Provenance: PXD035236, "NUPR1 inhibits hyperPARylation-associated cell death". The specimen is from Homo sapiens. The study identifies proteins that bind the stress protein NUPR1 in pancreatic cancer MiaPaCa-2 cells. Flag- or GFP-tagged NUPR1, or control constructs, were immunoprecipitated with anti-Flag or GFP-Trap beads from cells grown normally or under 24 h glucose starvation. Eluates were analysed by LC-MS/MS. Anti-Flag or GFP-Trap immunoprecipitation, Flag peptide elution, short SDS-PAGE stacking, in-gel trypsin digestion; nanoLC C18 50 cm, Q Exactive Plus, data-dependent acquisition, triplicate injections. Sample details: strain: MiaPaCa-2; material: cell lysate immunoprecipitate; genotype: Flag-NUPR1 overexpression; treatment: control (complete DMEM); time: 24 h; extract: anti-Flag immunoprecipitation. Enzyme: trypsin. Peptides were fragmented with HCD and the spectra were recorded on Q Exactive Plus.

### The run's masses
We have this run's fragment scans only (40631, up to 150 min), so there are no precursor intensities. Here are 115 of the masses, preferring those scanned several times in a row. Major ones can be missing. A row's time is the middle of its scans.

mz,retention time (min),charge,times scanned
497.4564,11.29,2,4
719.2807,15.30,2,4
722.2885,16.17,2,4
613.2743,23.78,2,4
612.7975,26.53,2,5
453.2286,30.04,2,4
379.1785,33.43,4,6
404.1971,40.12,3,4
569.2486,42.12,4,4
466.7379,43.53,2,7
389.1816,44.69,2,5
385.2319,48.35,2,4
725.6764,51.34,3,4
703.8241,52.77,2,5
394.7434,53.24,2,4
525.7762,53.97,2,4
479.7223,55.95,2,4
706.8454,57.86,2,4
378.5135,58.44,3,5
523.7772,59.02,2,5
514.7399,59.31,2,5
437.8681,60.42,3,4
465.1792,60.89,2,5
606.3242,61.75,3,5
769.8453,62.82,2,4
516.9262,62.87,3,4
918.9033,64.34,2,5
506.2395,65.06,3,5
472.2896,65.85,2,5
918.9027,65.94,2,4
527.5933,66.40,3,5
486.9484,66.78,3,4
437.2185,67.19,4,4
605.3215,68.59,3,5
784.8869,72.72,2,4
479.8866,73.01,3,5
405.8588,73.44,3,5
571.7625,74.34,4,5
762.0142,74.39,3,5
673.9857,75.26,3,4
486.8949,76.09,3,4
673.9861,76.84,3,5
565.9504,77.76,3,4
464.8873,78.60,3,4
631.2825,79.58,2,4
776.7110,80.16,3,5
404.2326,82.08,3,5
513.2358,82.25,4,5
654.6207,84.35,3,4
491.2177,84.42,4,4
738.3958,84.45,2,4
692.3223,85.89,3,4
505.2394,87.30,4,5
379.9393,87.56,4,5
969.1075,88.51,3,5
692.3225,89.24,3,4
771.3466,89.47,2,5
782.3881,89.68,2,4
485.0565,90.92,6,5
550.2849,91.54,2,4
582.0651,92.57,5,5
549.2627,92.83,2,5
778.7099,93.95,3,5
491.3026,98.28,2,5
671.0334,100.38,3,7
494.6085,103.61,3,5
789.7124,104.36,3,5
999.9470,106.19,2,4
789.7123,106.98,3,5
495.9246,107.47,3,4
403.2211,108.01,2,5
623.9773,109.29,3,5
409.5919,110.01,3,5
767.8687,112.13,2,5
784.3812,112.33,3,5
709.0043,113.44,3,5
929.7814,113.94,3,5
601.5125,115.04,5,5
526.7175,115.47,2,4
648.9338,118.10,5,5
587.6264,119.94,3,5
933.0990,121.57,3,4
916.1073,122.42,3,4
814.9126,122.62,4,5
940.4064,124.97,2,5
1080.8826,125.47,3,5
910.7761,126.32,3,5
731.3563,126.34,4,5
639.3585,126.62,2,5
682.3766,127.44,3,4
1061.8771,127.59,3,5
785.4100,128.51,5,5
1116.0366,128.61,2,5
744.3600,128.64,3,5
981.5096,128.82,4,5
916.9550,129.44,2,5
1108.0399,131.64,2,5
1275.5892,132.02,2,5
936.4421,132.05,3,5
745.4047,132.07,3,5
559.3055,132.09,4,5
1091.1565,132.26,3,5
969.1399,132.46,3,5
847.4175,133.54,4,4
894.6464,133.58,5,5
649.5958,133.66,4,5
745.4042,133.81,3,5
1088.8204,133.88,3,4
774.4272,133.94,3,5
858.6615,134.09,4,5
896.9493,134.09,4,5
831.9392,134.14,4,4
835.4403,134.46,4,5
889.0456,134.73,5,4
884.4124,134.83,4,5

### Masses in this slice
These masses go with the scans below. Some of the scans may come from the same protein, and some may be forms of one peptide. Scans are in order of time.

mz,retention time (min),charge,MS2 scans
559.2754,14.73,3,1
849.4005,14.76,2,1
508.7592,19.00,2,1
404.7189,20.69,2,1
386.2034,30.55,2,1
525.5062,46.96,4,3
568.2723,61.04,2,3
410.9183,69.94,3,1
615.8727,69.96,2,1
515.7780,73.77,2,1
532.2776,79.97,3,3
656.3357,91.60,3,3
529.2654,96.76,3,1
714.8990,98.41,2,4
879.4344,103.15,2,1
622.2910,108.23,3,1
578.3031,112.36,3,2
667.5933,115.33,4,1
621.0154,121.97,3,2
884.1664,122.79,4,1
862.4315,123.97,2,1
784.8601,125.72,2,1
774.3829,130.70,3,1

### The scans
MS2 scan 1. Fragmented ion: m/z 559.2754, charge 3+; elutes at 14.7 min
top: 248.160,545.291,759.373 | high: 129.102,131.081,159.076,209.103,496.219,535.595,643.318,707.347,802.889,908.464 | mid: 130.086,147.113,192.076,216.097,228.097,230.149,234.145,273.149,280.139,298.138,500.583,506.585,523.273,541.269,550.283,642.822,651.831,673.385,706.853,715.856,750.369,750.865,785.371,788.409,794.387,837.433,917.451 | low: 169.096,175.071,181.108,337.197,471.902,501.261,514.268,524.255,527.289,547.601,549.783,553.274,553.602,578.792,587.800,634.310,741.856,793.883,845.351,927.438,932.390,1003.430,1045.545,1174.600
Peptide call: ASSQQEKEDKPAETK
Chance of being right: 99%
Source protein: LIM domain and actin-binding protein 1 (LIMA1, Q9UHB6)
Labelled peaks: 545.291 -> y5 | 248.160 -> y2 | 129.102 -> y1-H2O | 802.889 -> y14++ | 131.081 -> a2 | 159.076 -> b2 | 707.347 -> y12-NH3++ | 643.318 -> y11-NH3++ | 535.595 -> y14+++ | 147.113 -> y1 | 523.273 -> y9++ | 216.097 -> SQ internal | 506.585 -> y13+++ | 673.385 -> y6 | 715.856 -> y12++ | 642.822 -> y11-H2O++ | 130.086 -> y1-NH3 | 651.831 -> y11++ | 273.149 -> y5++ | 298.138 -> PAE internal | 917.451 -> y8 | 706.853 -> y12-H2O++ | 794.387 -> y14-H2O++ 13C | 750.865 -> y13-NH3++ | 228.097 -> b3-H2O | 788.409 -> y7 | 230.149 -> y2-H2O | 750.369 -> y13-H2O++ | 1003.430 -> b9 | 587.800 -> y10++ | 793.883 -> y14-H2O++ | 1045.545 -> y9 | 337.197 -> y6++ | 553.274 -> parent-H2O+++ | 578.792 -> y10-H2O++ | 169.096 -> PA internal | 553.602 -> parent-NH3+++ | 1174.600 -> y10 | 514.268 -> y9-H2O++ | 175.071 -> SS internal

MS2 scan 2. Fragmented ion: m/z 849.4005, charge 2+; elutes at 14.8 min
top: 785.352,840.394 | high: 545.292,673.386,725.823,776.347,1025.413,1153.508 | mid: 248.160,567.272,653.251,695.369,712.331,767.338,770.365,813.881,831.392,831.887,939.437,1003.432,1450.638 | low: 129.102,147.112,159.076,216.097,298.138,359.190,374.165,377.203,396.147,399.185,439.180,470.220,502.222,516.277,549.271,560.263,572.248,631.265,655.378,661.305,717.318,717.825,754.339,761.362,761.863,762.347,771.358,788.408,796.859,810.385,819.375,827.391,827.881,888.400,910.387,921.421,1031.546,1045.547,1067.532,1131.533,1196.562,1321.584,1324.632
Compared with scan 1, the neutral mass is about 21.98 Da heavier. Recurring here: scan 1's b2, y1, y2, y5, y6 and y7. Shifted by that mass, divided by the ion's charge: that scan's b9 to 1025.413, y8 to 939.437, y9 to 1067.532, y14++ to 813.881.
Peptide call: ASSQQEKEDKPAETK and a sodium ion in place of a proton (+21.982 Da), position not fixed by the fragments
Chance of being right: 90%
Source protein: LIM domain and actin-binding protein 1 (LIMA1, Q9UHB6)
Labelled peaks: 840.394 -> parent-H2O++ | 1025.413 -> b9 | 725.823 -> b13++ | 673.386 -> y6 | 776.347 -> b14++ | 545.292 -> y5 | 1153.508 -> b10 | 248.160 -> y2 | 770.365 -> y13++ | 1450.638 -> b13 | 767.338 -> b14-H2O++ | 813.881 -> y14++ | 939.437 -> y8 | 359.190 -> y3-H2O | 910.387 -> b8 | 1067.532 -> y9 | 788.408 -> y7 | 129.102 -> y1-H2O | 1321.584 -> b12 | 761.863 -> y13-H2O++ 13C | 661.305 -> b12++ | 655.378 -> y6-H2O | 1324.632 -> y11 | 631.265 -> b6 | 159.076 -> b2 | 298.138 -> PAE internal | 399.185 -> PAET internal | 377.203 -> y3 | 502.222 -> b5 | 921.421 -> y8-H2O | 761.362 -> y13-H2O++ | 374.165 -> b4 | 147.112 -> y1 | 470.220 -> y8++ | 216.097 -> SQ internal

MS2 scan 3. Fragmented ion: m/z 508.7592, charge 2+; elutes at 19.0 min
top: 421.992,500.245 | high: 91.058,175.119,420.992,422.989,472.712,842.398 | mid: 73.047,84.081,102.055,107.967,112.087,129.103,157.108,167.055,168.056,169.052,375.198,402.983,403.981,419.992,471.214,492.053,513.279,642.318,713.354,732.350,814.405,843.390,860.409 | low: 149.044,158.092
Peptide call: RQVEEAER
Chance of being right: 99%
Source protein: Plectin (PLEC, Q15149)
Labelled peaks: 500.245 -> parent-NH3++ | 175.119 -> y1 | 842.398 -> b7 | 642.318 -> b5 | 860.409 -> y7 | 375.198 -> y3 | 157.108 -> y1-H2O | 843.390 -> y7-NH3 | 713.354 -> b6 | 112.087 -> Imm-R-NH3 | 513.279 -> b4 | 732.350 -> y6 | 814.405 -> a7 | 102.055 -> Imm-E | 158.092 -> y1-NH3

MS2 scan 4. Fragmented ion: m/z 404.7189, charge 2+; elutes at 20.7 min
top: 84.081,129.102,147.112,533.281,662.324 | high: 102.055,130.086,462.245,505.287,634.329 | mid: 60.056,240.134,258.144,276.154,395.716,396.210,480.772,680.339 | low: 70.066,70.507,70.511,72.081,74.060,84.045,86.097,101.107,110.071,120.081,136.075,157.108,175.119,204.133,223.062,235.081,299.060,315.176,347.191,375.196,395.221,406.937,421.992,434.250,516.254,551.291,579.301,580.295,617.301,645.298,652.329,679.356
Peptide call: RASFAEK
Chance of being right: 99%
Source protein: Plectin (PLEC, Q15149)
Labelled peaks: 147.112 -> y1 | 129.102 -> y1-H2O | 662.324 -> b6 | 533.281 -> b5 | 84.081 -> Imm-K-NH3 | 130.086 -> y1-NH3 | 634.329 -> a6 | 102.055 -> Imm-E | 505.287 -> a5 | 462.245 -> b4 | 258.144 -> y2-H2O | 395.716 -> parent-H2O++ | 276.154 -> y2 | 84.045 -> Imm-E-H2O | 434.250 -> a4 | 645.298 -> b6-NH3 | 101.107 -> Imm-K | 516.254 -> b5-NH3 | 652.329 -> y6 | 315.176 -> b3 | 120.081 -> Imm-F | 347.191 -> y3

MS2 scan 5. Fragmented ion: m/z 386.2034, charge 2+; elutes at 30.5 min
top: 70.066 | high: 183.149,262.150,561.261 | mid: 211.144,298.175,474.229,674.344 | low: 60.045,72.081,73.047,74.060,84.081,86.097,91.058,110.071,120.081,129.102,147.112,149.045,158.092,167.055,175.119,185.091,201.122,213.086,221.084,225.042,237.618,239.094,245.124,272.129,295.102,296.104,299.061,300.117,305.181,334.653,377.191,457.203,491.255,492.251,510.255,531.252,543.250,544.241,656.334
Peptide call: PLSPDSR
Chance of being right: 98%
Source protein: LIM domain and actin-binding protein 1 (LIMA1, Q9UHB6)
Labelled peaks: 70.066 -> Imm-P | 183.149 -> a2 | 561.261 -> y5 | 262.150 -> y2 | 211.144 -> b2 | 674.344 -> y6 | 474.229 -> y4 | 298.175 -> b3 | 86.097 -> Imm-L/I | 175.119 -> y1 | 237.618 -> y4++ | 300.117 -> SPD internal | 201.122 -> LS internal | 60.045 -> Imm-S | 656.334 -> y6-H2O | 510.255 -> b5 | 272.129 -> y5-H2O++ | 213.086 -> PD internal | 543.250 -> y5-H2O | 185.091 -> SP internal | 245.124 -> y2-NH3 | 457.203 -> y4-NH3 | 158.092 -> y1-NH3

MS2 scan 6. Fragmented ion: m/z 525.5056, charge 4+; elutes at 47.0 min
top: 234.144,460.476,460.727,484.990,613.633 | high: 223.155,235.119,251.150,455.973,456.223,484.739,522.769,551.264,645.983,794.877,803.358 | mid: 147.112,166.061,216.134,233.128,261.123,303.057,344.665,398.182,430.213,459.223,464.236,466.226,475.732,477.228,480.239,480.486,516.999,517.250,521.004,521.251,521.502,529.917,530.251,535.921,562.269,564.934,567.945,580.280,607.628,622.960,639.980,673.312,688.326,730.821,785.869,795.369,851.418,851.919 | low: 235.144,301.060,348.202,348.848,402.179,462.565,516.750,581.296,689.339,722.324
Peptide call: YPHIKDGEDLKDHSTESK
Chance of being right: 99%
Source protein: LIM domain and actin-binding protein 1 (LIMA1, Q9UHB6)
Labelled peaks: 460.727 -> y16++++ 13C | 460.476 -> y16++++ | 234.144 -> y2 | 613.633 -> y16+++ | 484.990 -> y17++++ 13C | 484.739 -> y17++++ | 235.119 -> PH internal | 645.983 -> y17+++ | 522.769 -> y9++ | 551.264 -> y5 | 794.877 -> y14++ | 803.358 -> y7 | 223.155 -> HI-CO internal | 251.150 -> HI internal | 730.821 -> y13++ | 567.945 -> y15+++ | 688.326 -> y6 | 261.123 -> b2 | 398.182 -> b3 | 233.128 -> a2 | 147.112 -> y1 | 851.919 -> y15++ 13C | 521.251 -> parent-NH3++++ | 344.665 -> y6++ | 521.502 -> parent-NH3++++ 13C | 216.134 -> y2-H2O | 673.312 -> y12++ | 580.280 -> y10++ | 530.251 -> y14+++ | 466.226 -> y8++ | 851.418 -> y15++ | 464.236 -> y4 | 785.869 -> y14-H2O++ | 521.004 -> parent-H2O++++ | 402.179 -> y7++ | 348.202 -> PHI internal | 348.848 -> y9+++

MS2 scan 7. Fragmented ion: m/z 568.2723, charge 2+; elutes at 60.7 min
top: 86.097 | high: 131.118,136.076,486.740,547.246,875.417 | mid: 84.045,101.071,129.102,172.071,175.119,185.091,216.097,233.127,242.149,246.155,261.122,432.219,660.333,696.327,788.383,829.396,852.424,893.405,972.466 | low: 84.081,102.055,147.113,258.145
Peptide call: YPSQLDGEAR
Chance of being right: 99%
Source protein: USP6 N-terminal-like protein (USP6NL, Q92738)
Labelled peaks: 86.097 -> Imm-L/I | 875.417 -> y8 | 486.740 -> y9++ | 136.076 -> Imm-Y | 547.246 -> y5 | 233.127 -> a2 | 788.383 -> y7 | 432.219 -> y4 | 660.333 -> y6 | 261.122 -> b2 | 246.155 -> y2 | 972.466 -> y9 | 175.119 -> y1 | 242.149 -> QL internal | 185.091 -> PS internal | 216.097 -> SQ internal | 101.071 -> Imm-Q | 84.045 -> Imm-E-H2O | 102.055 -> Imm-E

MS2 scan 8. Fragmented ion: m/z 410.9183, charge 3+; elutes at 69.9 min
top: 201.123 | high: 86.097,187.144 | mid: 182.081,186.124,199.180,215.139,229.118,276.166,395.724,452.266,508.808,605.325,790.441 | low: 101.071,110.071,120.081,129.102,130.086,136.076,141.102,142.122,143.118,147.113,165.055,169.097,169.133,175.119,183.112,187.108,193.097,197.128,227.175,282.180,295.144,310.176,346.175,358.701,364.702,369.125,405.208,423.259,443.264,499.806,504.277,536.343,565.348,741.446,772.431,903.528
Peptide call: TLILRAGVTMR
Chance of being right: 90%
Source protein: Titin (TTN, Q8WZ42)
Labelled peaks: 187.144 -> a2 | 86.097 -> Imm-L/I | 508.808 -> y9++ | 395.724 -> y7++ | 790.441 -> y7 | 215.139 -> b2 | 452.266 -> y8++ | 175.119 -> y1 | 565.348 -> y10++ | 903.528 -> y8 | 499.806 -> y9-H2O++ | 443.264 -> y8-H2O++ | 197.128 -> b2-H2O | 772.431 -> y7-H2O

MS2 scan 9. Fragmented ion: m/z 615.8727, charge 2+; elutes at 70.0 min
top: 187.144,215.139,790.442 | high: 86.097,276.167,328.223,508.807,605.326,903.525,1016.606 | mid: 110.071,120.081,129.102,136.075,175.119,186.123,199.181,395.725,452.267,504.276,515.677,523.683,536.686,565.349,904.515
The same neutral mass as scan 8, at another charge and at about the same time. The peaks in common include scan 8's b2, y1, y7, y7++, y8, y8++, y9++ and y10++.
Peptide call: TLILRAGVTMR
Chance of being right: 95%
Source protein: Titin (TTN, Q8WZ42)
Labelled peaks: 215.139 -> b2 | 187.144 -> a2 | 790.442 -> y7 | 903.525 -> y8 | 1016.606 -> y9 | 508.807 -> y9++ | 328.223 -> b3 | 86.097 -> Imm-L/I | 452.267 -> y8++ | 175.119 -> y1 | 395.725 -> y7++ | 565.349 -> y10++

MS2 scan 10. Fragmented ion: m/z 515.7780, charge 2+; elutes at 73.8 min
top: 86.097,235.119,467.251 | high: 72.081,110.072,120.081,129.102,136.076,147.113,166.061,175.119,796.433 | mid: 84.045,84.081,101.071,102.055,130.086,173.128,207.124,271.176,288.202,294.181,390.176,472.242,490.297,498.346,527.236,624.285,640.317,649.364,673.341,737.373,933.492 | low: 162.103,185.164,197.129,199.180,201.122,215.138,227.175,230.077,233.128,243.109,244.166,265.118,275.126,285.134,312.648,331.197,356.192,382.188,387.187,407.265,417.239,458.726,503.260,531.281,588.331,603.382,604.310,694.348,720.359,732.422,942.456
Peptide call: PHFNQLFK
Chance of being right: 99%
Source protein: LIM domain and actin-binding protein 1 (LIMA1, Q9UHB6)
Labelled peaks: 86.097 -> Imm-L/I | 467.251 -> y7++ | 235.119 -> b2 | 796.433 -> y6 | 120.081 -> Imm-F | 110.072 -> Imm-H | 129.102 -> y1-H2O | 147.113 -> y1 | 294.181 -> y2 | 130.086 -> y1-NH3 | 84.081 -> Imm-K-NH3 | 207.124 -> a2 | 624.285 -> b5 | 933.492 -> y7 | 649.364 -> y5 | 84.045 -> Imm-Q-NH3 | 101.071 -> Imm-Q | 737.373 -> b6 | 390.176 -> FNQ internal | 527.236 -> HFNQ internal | 503.260 -> FNQL internal | 285.134 -> HF internal | 407.265 -> y3 | 382.188 -> b3 | 356.192 -> NQL internal | 312.648 -> b5++ | 243.109 -> NQ internal

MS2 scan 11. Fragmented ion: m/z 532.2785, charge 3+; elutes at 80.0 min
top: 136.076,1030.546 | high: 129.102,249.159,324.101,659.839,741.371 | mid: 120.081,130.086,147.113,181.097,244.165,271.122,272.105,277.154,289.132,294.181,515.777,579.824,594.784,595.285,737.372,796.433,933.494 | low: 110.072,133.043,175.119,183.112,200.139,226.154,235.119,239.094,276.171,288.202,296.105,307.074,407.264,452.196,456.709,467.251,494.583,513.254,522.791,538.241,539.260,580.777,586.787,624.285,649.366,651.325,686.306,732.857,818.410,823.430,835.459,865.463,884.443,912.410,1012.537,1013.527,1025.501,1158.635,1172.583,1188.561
Against scan 10, this peptide measures about 564.27 Da heavier. The peaks in common include scan 10's y1, y2, y3, y5, y6, y7 and y7++. Moved by the same mass, divided by the ion's charge: that scan's b5 to 1188.561 (b9 here), b5++ to 594.784 (b9++ here).
Peptide call: IYC(+57.02)KPHFNQLFK
Chance of being right: 99%
Source protein: LIM domain and actin-binding protein 1 (LIMA1, Q9UHB6)
Labelled peaks: 1030.546 -> y8 | 136.076 -> Imm-Y | 129.102 -> y1-H2O | 741.371 -> y11++ | 249.159 -> a2 | 659.839 -> y10++ | 324.101 -> YC(+57.02) internal | 147.113 -> y1 | 289.132 -> C(+57.02)K internal | 294.181 -> y2 | 120.081 -> Imm-F | 515.777 -> y8++ | 796.433 -> y6 | 579.824 -> y9++ | 130.086 -> y1-NH3 | 933.494 -> y7 | 277.154 -> b2 | 737.372 -> PHFNQL internal | 595.285 -> b9++ 13C | 594.784 -> b9++ | 133.043 -> Imm-C(cam) | 651.325 -> b10++ | 494.583 -> y11+++ | 649.366 -> y5 | 235.119 -> PH internal | 1158.635 -> y9 | 467.251 -> y7++ | 1013.527 -> y8-NH3 | 1188.561 -> b9 | 296.105 -> YC(+57.02)-CO internal | 624.285 -> PHFNQ internal | 226.154 -> KP internal | 110.072 -> Imm-H | 407.264 -> y3 | 452.196 -> YC(+57.02)K internal | 276.171 -> y2-H2O | 732.857 -> y11-NH3++

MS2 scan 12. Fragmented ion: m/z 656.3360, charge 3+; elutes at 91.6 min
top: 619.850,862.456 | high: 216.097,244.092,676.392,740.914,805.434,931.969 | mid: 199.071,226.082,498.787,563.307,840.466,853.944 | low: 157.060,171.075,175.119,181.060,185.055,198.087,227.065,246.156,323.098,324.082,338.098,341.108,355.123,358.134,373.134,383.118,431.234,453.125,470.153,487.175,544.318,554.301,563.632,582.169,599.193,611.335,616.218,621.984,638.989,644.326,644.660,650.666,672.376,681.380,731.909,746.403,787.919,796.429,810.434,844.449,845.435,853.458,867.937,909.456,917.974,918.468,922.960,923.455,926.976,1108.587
Peptide call: NENEEILERPAQLANAR
Chance of being right: 99%
Source protein: LIM domain and actin-binding protein 1 (LIMA1, Q9UHB6)
Labelled peaks: 862.456 -> y15++ | 619.850 -> y11++ | 676.392 -> y12++ | 740.914 -> y13++ | 805.434 -> y14++ | 244.092 -> b2 | 216.097 -> a2 | 563.307 -> y10++ | 853.944 -> y15-NH3++ | 498.787 -> y9++ | 226.082 -> b2-H2O | 840.466 -> y8 | 796.429 -> y14-H2O++ | 731.909 -> y13-H2O++ | 926.976 -> y16++ | 918.468 -> y16-NH3++ | 373.134 -> ENE internal | 358.134 -> b3 | 175.119 -> y1 | 341.108 -> b3-NH3 | 246.156 -> y2 | 487.175 -> b4 | 227.065 -> b2-NH3 | 853.458 -> y15-H2O++ | 917.974 -> y16-H2O++ | 544.318 -> y5 | 599.193 -> b5-NH3 | 431.234 -> y4 | 355.123 -> ENE-H2O internal | 470.153 -> b4-NH3 | 672.376 -> y6 | 554.301 -> y10-H2O++ | 1108.587 -> y10-NH3 | 616.218 -> b5 | 611.335 -> y11-NH3++

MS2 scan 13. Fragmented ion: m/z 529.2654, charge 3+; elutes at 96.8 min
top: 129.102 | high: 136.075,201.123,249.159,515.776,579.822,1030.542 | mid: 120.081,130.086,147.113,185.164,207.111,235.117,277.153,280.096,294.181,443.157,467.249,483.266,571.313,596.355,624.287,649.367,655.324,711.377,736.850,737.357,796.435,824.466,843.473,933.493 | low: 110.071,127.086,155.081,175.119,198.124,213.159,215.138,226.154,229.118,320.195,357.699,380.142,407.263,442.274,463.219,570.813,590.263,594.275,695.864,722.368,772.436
Relative to scan 11, the neutral mass is about 9.04 Da lighter. Shared peaks include that scan's y3, y5, y6, y7, y7++, y8, y8++ and y9++. Shifted by that mass, divided by the ion's charge: that scan's b9++ to 590.263, y10++ to 655.324, y11++ to 736.850.
Peptide call: IYC(+47.98)KPHFNQLFK
Chance of being right: 90%
Source protein: LIM domain and actin-binding protein 1 (LIMA1, Q9UHB6)
Labelled peaks: 129.102 -> y1-H2O | 136.075 -> Imm-Y | 1030.542 -> y8 | 515.776 -> y8++ | 579.822 -> y9++ | 249.159 -> a2 | 147.113 -> y1 | 120.081 -> Imm-F | 467.249 -> y7++ | 796.435 -> y6 | 280.096 -> C(+47.98)K internal | 294.181 -> y2 | 443.157 -> YC(+47.98)K internal | 130.086 -> y1-NH3 | 277.153 -> b2 | 235.117 -> PH internal | 649.367 -> y5 | 655.324 -> y10++ | 736.850 -> y11++ | 933.493 -> y7 | 624.287 -> PHFNQ internal | 571.313 -> y9-NH3++ | 110.071 -> Imm-H | 407.263 -> y3 | 226.154 -> KP internal | 590.263 -> b9++

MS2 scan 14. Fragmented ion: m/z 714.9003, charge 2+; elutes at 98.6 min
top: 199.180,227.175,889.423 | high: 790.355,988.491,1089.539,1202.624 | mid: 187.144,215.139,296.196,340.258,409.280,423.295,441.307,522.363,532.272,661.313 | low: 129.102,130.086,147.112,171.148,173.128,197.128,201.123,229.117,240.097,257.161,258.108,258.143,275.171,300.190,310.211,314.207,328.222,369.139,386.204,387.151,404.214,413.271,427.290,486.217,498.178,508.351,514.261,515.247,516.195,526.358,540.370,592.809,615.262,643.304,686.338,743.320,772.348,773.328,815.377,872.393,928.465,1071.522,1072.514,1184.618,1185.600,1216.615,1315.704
Peptide call: IIITVVEEQEQK
Chance of being right: 99%
Source protein: Plectin (PLEC, Q15149)
Labelled peaks: 227.175 -> b2 | 199.180 -> a2 | 889.423 -> y7 | 1089.539 -> y9 | 1202.624 -> y10 | 988.491 -> y8 | 790.355 -> y6 | 423.295 -> b4-H2O | 661.313 -> y5 | 296.196 -> ITV-H2O internal | 215.139 -> IT internal | 532.272 -> y4 | 187.144 -> IT-CO internal | 340.258 -> b3 | 522.363 -> b5-H2O | 441.307 -> b4 | 310.211 -> IIT-H2O internal | 386.204 -> y3-H2O | 275.171 -> y2 | 197.128 -> IT-H2O internal | 404.214 -> y3 | 427.290 -> IITV internal | 515.247 -> y4-NH3 | 201.123 -> TV internal | 147.112 -> y1 | 314.207 -> ITV internal | 258.108 -> EQ internal | 328.222 -> IIT internal | 258.143 -> y2-NH3 | 872.393 -> y7-NH3 | 173.128 -> TV-CO internal | 1072.514 -> y9-NH3 | 257.161 -> y2-H2O | 643.304 -> y5-H2O | 772.348 -> y6-H2O | 514.261 -> y4-H2O | 129.102 -> y1-H2O | 369.139 -> EEQ-H2O internal | 387.151 -> EEQ internal | 1315.704 -> y11 | 1185.600 -> y10-NH3 | 130.086 -> y1-NH3 | 1184.618 -> y10-H2O | 540.370 -> b5 | 592.809 -> y10-H2O++ | 486.217 -> VEEQ internal | 773.328 -> y6-NH3 | 300.190 -> TVV internal | 1071.522 -> y9-H2O | 516.195 -> EEQE internal | 229.117 -> VE internal | 240.097 -> EQ-H2O internal

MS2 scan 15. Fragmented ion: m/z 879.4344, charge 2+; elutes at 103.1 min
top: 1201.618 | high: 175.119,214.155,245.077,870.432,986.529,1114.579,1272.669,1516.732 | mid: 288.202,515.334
Peptide call: QLDEASGANDEIVQLR
Chance of being right: 99%
Source protein: Citron Rho-interacting kinase (CIT, O14578)
Labelled peaks: 1201.618 -> y11 | 1272.669 -> y12 | 870.432 -> parent-H2O++ | 986.529 -> y8 | 1114.579 -> y10 | 214.155 -> a2 | 245.077 -> DE internal | 1516.732 -> y14 | 175.119 -> y1 | 515.334 -> y4 | 288.202 -> y2

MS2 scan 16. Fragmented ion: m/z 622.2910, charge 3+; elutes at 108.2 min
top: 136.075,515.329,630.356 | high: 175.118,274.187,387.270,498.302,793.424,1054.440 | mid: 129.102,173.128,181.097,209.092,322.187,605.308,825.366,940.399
Peptide call: EPFFHGQDNYDQLVR
Chance of being right: 90%
Source protein: Casein kinase II subunit alpha' (CSNK2A2, P19784)
Labelled peaks: 136.075 -> Imm-Y | 630.356 -> y5 | 515.329 -> y4 | 1054.440 -> b9-H2O | 175.118 -> y1 | 498.302 -> y4-NH3 | 793.424 -> y6 | 274.187 -> y2 | 387.270 -> y3 | 825.366 -> b7-H2O | 940.399 -> b8-H2O | 209.092 -> b2-H2O

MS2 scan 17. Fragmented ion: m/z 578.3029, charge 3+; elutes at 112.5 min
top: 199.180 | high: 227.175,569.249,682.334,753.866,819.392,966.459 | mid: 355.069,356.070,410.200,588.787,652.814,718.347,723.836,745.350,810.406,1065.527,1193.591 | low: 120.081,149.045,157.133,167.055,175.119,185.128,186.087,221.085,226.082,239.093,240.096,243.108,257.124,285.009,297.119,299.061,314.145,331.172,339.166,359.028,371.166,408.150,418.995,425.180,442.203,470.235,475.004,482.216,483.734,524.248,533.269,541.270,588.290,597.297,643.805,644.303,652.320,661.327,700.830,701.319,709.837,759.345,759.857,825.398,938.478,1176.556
Peptide call: LLANQQVFHISC(+57.02)FR
Chance of being right: 99%
Source protein: LIM domain and actin-binding protein 1 (LIMA1, Q9UHB6)
Labelled peaks: 199.180 -> a2 | 753.866 -> y12++ | 966.459 -> y7 | 819.392 -> y6 | 569.249 -> y4 | 227.175 -> b2 | 682.334 -> y5 | 1065.527 -> y8 | 718.347 -> y11++ | 652.814 -> y10-NH3++ | 1193.591 -> y9 | 810.406 -> y13++ | 410.200 -> y6++ | 745.350 -> y12-NH3++ | 588.787 -> y9-NH3++ | 442.203 -> ANQQ internal | 314.145 -> ANQ internal | 597.297 -> y9++ | 371.166 -> NQQ internal | 483.734 -> y7++ | 661.327 -> y10++ | 709.837 -> y11-NH3++ | 257.124 -> QQ internal | 652.320 -> y10-H2O++ | 186.087 -> AN internal | 175.119 -> y1 | 243.108 -> NQ internal | 482.216 -> y3 | 533.269 -> y8++ | 157.133 -> LA-CO internal | 185.128 -> LA internal | 120.081 -> Imm-F | 588.290 -> y9-H2O++ | 470.235 -> NQQV internal | 1176.556 -> y9-NH3

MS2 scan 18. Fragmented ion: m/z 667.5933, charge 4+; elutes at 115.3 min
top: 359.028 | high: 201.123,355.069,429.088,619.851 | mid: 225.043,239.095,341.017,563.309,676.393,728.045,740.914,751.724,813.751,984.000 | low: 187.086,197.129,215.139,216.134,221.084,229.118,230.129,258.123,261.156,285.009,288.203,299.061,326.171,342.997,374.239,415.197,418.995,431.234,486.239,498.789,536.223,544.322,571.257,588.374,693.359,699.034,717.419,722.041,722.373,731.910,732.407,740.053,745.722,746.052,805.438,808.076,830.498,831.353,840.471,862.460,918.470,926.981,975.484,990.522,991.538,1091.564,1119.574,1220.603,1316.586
Against scan 12, this peptide measures about 700.36 Da heavier. Shared peaks include that scan's y9++, y10++, y11++, y12++, y13++, y14++, y15++ and y16++. Shifted by that mass: scan 12's b5 to 1316.586 (b11 here).
Peptide call: DLWASKNENEEILERPAQLANAR
Chance of being right: 99%
Source protein: LIM domain and actin-binding protein 1 (LIMA1, Q9UHB6)
Labelled peaks: 619.851 -> y11++ | 201.123 -> a2 | 676.393 -> y12++ | 751.724 -> y20+++ | 740.914 -> y13++ | 813.751 -> y21+++ | 984.000 -> y17++ | 563.309 -> y10++ | 728.045 -> y19+++ | 808.076 -> b21+++ | 805.438 -> y14++ | 229.118 -> b2 | 862.460 -> y15++ | 699.034 -> y18+++ | 498.789 -> y9++ | 415.197 -> b3 | 840.471 -> y8 | 926.981 -> y16++ | 216.134 -> SK internal | 1091.564 -> y19++ | 975.484 -> y17-NH3++ | 486.239 -> b4 | 544.322 -> y5 | 732.407 -> y13-NH3++ | 230.129 -> WA-CO internal | 258.123 -> WA internal | 431.234 -> y4 | 731.910 -> y13-H2O++ | 1316.586 -> b11 | 918.470 -> y16-NH3++

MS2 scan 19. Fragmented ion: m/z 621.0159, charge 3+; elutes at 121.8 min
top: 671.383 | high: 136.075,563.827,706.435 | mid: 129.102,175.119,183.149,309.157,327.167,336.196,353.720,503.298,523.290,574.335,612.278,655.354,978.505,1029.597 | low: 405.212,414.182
Peptide call: QYLHLPPEIVPASLQR
Chance of being right: 90%
Source protein: Plectin (PLEC, Q15149)
Labelled peaks: 671.383 -> y6 | 136.075 -> Imm-Y | 655.354 -> b5 | 336.196 -> y6++ | 978.505 -> b8 | 574.335 -> y5 | 503.298 -> y4 | 175.119 -> y1 | 405.212 -> b3

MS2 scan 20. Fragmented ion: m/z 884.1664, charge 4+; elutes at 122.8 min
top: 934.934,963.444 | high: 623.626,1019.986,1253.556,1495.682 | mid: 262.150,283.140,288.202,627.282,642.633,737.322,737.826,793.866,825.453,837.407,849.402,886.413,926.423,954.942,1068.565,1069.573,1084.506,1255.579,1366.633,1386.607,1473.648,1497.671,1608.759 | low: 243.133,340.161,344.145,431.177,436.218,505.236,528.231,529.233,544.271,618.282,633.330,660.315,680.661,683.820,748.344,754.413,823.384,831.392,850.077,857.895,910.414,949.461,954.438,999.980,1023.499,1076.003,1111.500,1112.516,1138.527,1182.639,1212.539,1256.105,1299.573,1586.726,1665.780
Peptide call: KISEN(+0.98)SYSLDDLEIGPGQLSSSTFDSEKNESR
Chance of being right: 90%
Source protein: LIM domain and actin-binding protein 1 (LIMA1, Q9UHB6)
Labelled peaks: 934.934 -> y17++ | 963.444 -> y18++ | 1253.556 -> b11 | 1019.986 -> y19++ | 1495.682 -> b13 | 623.626 -> y17+++ | 737.826 -> y13++ 13C | 849.402 -> y7 | 737.322 -> y13++ | 1473.648 -> y13 | 642.633 -> y18+++ | 793.866 -> y14++ | 283.140 -> PGQ internal | 1084.506 -> y20++ | 886.413 -> y16++ | 1366.633 -> b12 | 954.942 -> y18-H2O++ 13C | 1386.607 -> y12 | 262.150 -> y2 | 1608.759 -> b14 | 926.423 -> y17-NH3++ | 627.282 -> b11++ | 505.236 -> y4 | 1665.780 -> b15 | 1023.499 -> b9 | 1299.573 -> y11 | 1076.003 -> y20-NH3++ | 823.384 -> b7 | 1586.726 -> y14 | 857.895 -> y15++ | 954.438 -> y18-H2O++ | 340.161 -> GPGQ internal | 633.330 -> y5 | 831.392 -> y7-H2O | 1138.527 -> b10 | 910.414 -> b8 | 344.145 -> LDD internal | 1111.500 -> y9 | 748.344 -> b13++ | 1212.539 -> y10 | 683.820 -> b12++ | 660.315 -> b6 | 243.133 -> LE internal | 431.177 -> SLDD internal

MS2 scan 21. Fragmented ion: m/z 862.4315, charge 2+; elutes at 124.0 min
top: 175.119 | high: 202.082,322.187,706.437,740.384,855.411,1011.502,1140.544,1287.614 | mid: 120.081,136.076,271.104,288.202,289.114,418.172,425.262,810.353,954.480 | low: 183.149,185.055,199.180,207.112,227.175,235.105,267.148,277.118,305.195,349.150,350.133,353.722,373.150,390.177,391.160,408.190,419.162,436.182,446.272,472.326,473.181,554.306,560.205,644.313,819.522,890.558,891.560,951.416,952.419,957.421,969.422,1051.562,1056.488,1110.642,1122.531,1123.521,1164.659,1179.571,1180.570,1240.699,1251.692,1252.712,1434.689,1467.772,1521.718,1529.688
Against scan 17, the neutral mass is about 9.04 Da lighter. Recurring here: scan 17's b2 and y1. Shifted by that mass: that scan's y3 to 473.181, y4 to 560.205, y6 to 810.353, y7 to 957.421, y8 to 1056.488.
Peptide call: LLANQQVFHISC(+47.98)FR
Chance of being right: 90%
Source protein: LIM domain and actin-binding protein 1 (LIMA1, Q9UHB6)
Labelled peaks: 175.119 -> y1 | 322.187 -> y2 | 120.081 -> Imm-F | 810.353 -> y6 | 957.421 -> y7 | 227.175 -> b2 | 199.180 -> a2 | 473.181 -> y3 | 1251.692 -> b11 | 1051.562 -> b9 | 1056.488 -> y8 | 1164.659 -> b10 | 560.205 -> y4

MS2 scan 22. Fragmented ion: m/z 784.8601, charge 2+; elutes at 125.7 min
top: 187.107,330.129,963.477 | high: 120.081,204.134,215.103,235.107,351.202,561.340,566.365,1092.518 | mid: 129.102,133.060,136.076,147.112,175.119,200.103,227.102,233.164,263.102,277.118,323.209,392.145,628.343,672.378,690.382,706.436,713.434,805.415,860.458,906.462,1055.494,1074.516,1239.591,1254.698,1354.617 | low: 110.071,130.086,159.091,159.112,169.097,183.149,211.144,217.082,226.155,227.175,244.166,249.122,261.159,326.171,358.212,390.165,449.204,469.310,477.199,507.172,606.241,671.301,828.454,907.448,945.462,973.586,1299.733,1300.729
Peptide call: DVDFEGTDEPIFGK
Chance of being right: 99%
Source protein: Exosome RNA helicase MTR4 (MTREX, P42285)
Labelled peaks: 187.107 -> a2 | 963.477 -> y9 | 330.129 -> b3 | 561.340 -> y5 | 120.081 -> Imm-F | 215.103 -> b2 | 351.202 -> y3 | 235.107 -> DF-CO internal | 1092.518 -> y10 | 204.134 -> y2 | 129.102 -> y1-H2O | 263.102 -> DF internal | 1354.617 -> y12 | 805.415 -> y7 | 690.382 -> y6 | 227.102 -> EP internal | 1074.516 -> y10-H2O | 906.462 -> y8 | 277.118 -> FE internal | 1239.591 -> y11 | 672.378 -> y6-H2O | 392.145 -> DFE internal | 147.112 -> y1 | 233.164 -> IF-CO internal | 211.144 -> PI internal | 945.462 -> y9-H2O | 477.199 -> b4 | 130.086 -> y1-NH3 | 261.159 -> IF internal | 249.122 -> FE-CO internal | 183.149 -> PI-CO internal | 217.082 -> TD internal | 449.204 -> a4 | 358.212 -> PIF internal | 606.241 -> b5

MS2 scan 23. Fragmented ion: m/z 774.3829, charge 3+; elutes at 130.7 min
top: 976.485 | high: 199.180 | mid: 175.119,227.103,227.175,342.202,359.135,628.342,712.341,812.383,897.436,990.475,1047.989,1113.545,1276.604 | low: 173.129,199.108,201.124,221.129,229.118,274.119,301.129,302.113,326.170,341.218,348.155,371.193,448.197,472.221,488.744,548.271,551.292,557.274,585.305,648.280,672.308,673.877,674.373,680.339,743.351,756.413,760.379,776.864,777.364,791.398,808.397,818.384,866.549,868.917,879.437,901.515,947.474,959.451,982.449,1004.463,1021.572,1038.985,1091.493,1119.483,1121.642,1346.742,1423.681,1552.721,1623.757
Peptide call: LIDWGLAEFYHPAQEYNVR
Chance of being right: 99%
Source protein: Casein kinase II subunit alpha' (CSNK2A2, P19784)
Labelled peaks: 976.485 -> y8 | 199.180 -> a2 | 897.436 -> y15++ | 1113.545 -> y9 | 1047.989 -> y17++ | 342.202 -> b3 | 227.175 -> b2 | 812.383 -> y13++ | 359.135 -> DWG internal | 1276.604 -> y10 | 990.475 -> y16++ | 175.119 -> y1 | 712.341 -> y11++ | 274.119 -> DW-CO internal | 1423.681 -> y11 | 557.274 -> y9++ | 868.917 -> y14++ | 1552.721 -> y12 | 472.221 -> IDWG internal | 777.364 -> y12++ 13C | 551.292 -> y4 | 302.113 -> DW internal | 808.397 -> y6 | 201.124 -> ID-CO internal | 879.437 -> y7 | 1623.757 -> y13 | 548.271 -> y9-H2O++ | 776.864 -> y12++ | 680.339 -> y5 | 229.118 -> ID internal | 585.305 -> b5 | 348.155 -> AEF internal | 301.129 -> YH internal | 371.193 -> GLAE internal | 488.744 -> y8++ | 448.197 -> FYH internal | 959.451 -> y8-NH3 | 1038.985 -> y17-H2O++

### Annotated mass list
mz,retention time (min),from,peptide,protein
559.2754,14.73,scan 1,ASSQQEKEDKPAETK,LIMA1
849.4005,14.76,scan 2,"ASSQQEKEDKPAETK, carrying a sodium ion in place of a proton (+21.982 Da) at an undetermined site",LIMA1
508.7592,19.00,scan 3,RQVEEAER,PLEC
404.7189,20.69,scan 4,RASFAEK,PLEC
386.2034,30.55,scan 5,PLSPDSR,LIMA1
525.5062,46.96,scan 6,YPHIKDGEDLKDHSTESK,LIMA1
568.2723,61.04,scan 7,YPSQLDGEAR,USP6NL
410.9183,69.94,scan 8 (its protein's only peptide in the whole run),TLILRAGVTMR,TTN (rests on one peptide)
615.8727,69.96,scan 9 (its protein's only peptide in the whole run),TLILRAGVTMR,TTN (rests on one peptide)
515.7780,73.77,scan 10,PHFNQLFK,LIMA1
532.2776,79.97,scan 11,IYC(+57.02)KPHFNQLFK,LIMA1
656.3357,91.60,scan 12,NENEEILERPAQLANAR,LIMA1
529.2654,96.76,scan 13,IYC(+47.98)KPHFNQLFK,LIMA1
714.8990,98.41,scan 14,IIITVVEEQEQK,PLEC
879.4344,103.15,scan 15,QLDEASGANDEIVQLR,CIT
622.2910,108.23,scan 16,EPFFHGQDNYDQLVR,CSNK2A2
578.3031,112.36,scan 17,LLANQQVFHISC(+57.02)FR,LIMA1
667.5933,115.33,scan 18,DLWASKNENEEILERPAQLANAR,LIMA1
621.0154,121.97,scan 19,QYLHLPPEIVPASLQR,PLEC
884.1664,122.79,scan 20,KISEN(+0.98)SYSLDDLEIGPGQLSSSTFDSEKNESR,LIMA1
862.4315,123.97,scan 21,LLANQQVFHISC(+47.98)FR,LIMA1
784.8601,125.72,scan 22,DVDFEGTDEPIFGK,MTREX
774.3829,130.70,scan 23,LIDWGLAEFYHPAQEYNVR,CSNK2A2

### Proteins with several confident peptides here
- Scans 1, 2, 5, 6, 10, 11, 12, 13, 17, 18, 20 and 21: 9 peptides of LIM domain and actin-binding protein 1 (LIMA1, Q9UHB6). These scans cover residues 142-159, 223-254, 360-366, 403-416, 436-447, 463-485 and 512-526 of its 759 residues.
- Scans 3, 4, 14 and 19: 4 peptides of Plectin (PLEC, Q15149). These scans cover residues 84-99, 1719-1725, 2246-2253 and 3095-3106 of its 4684 residues.
- Scans 16 and 23: 2 peptides of Casein kinase II subunit alpha' (CSNK2A2, P19784). These scans cover residues 174-192 and 231-245 of its 350 residues.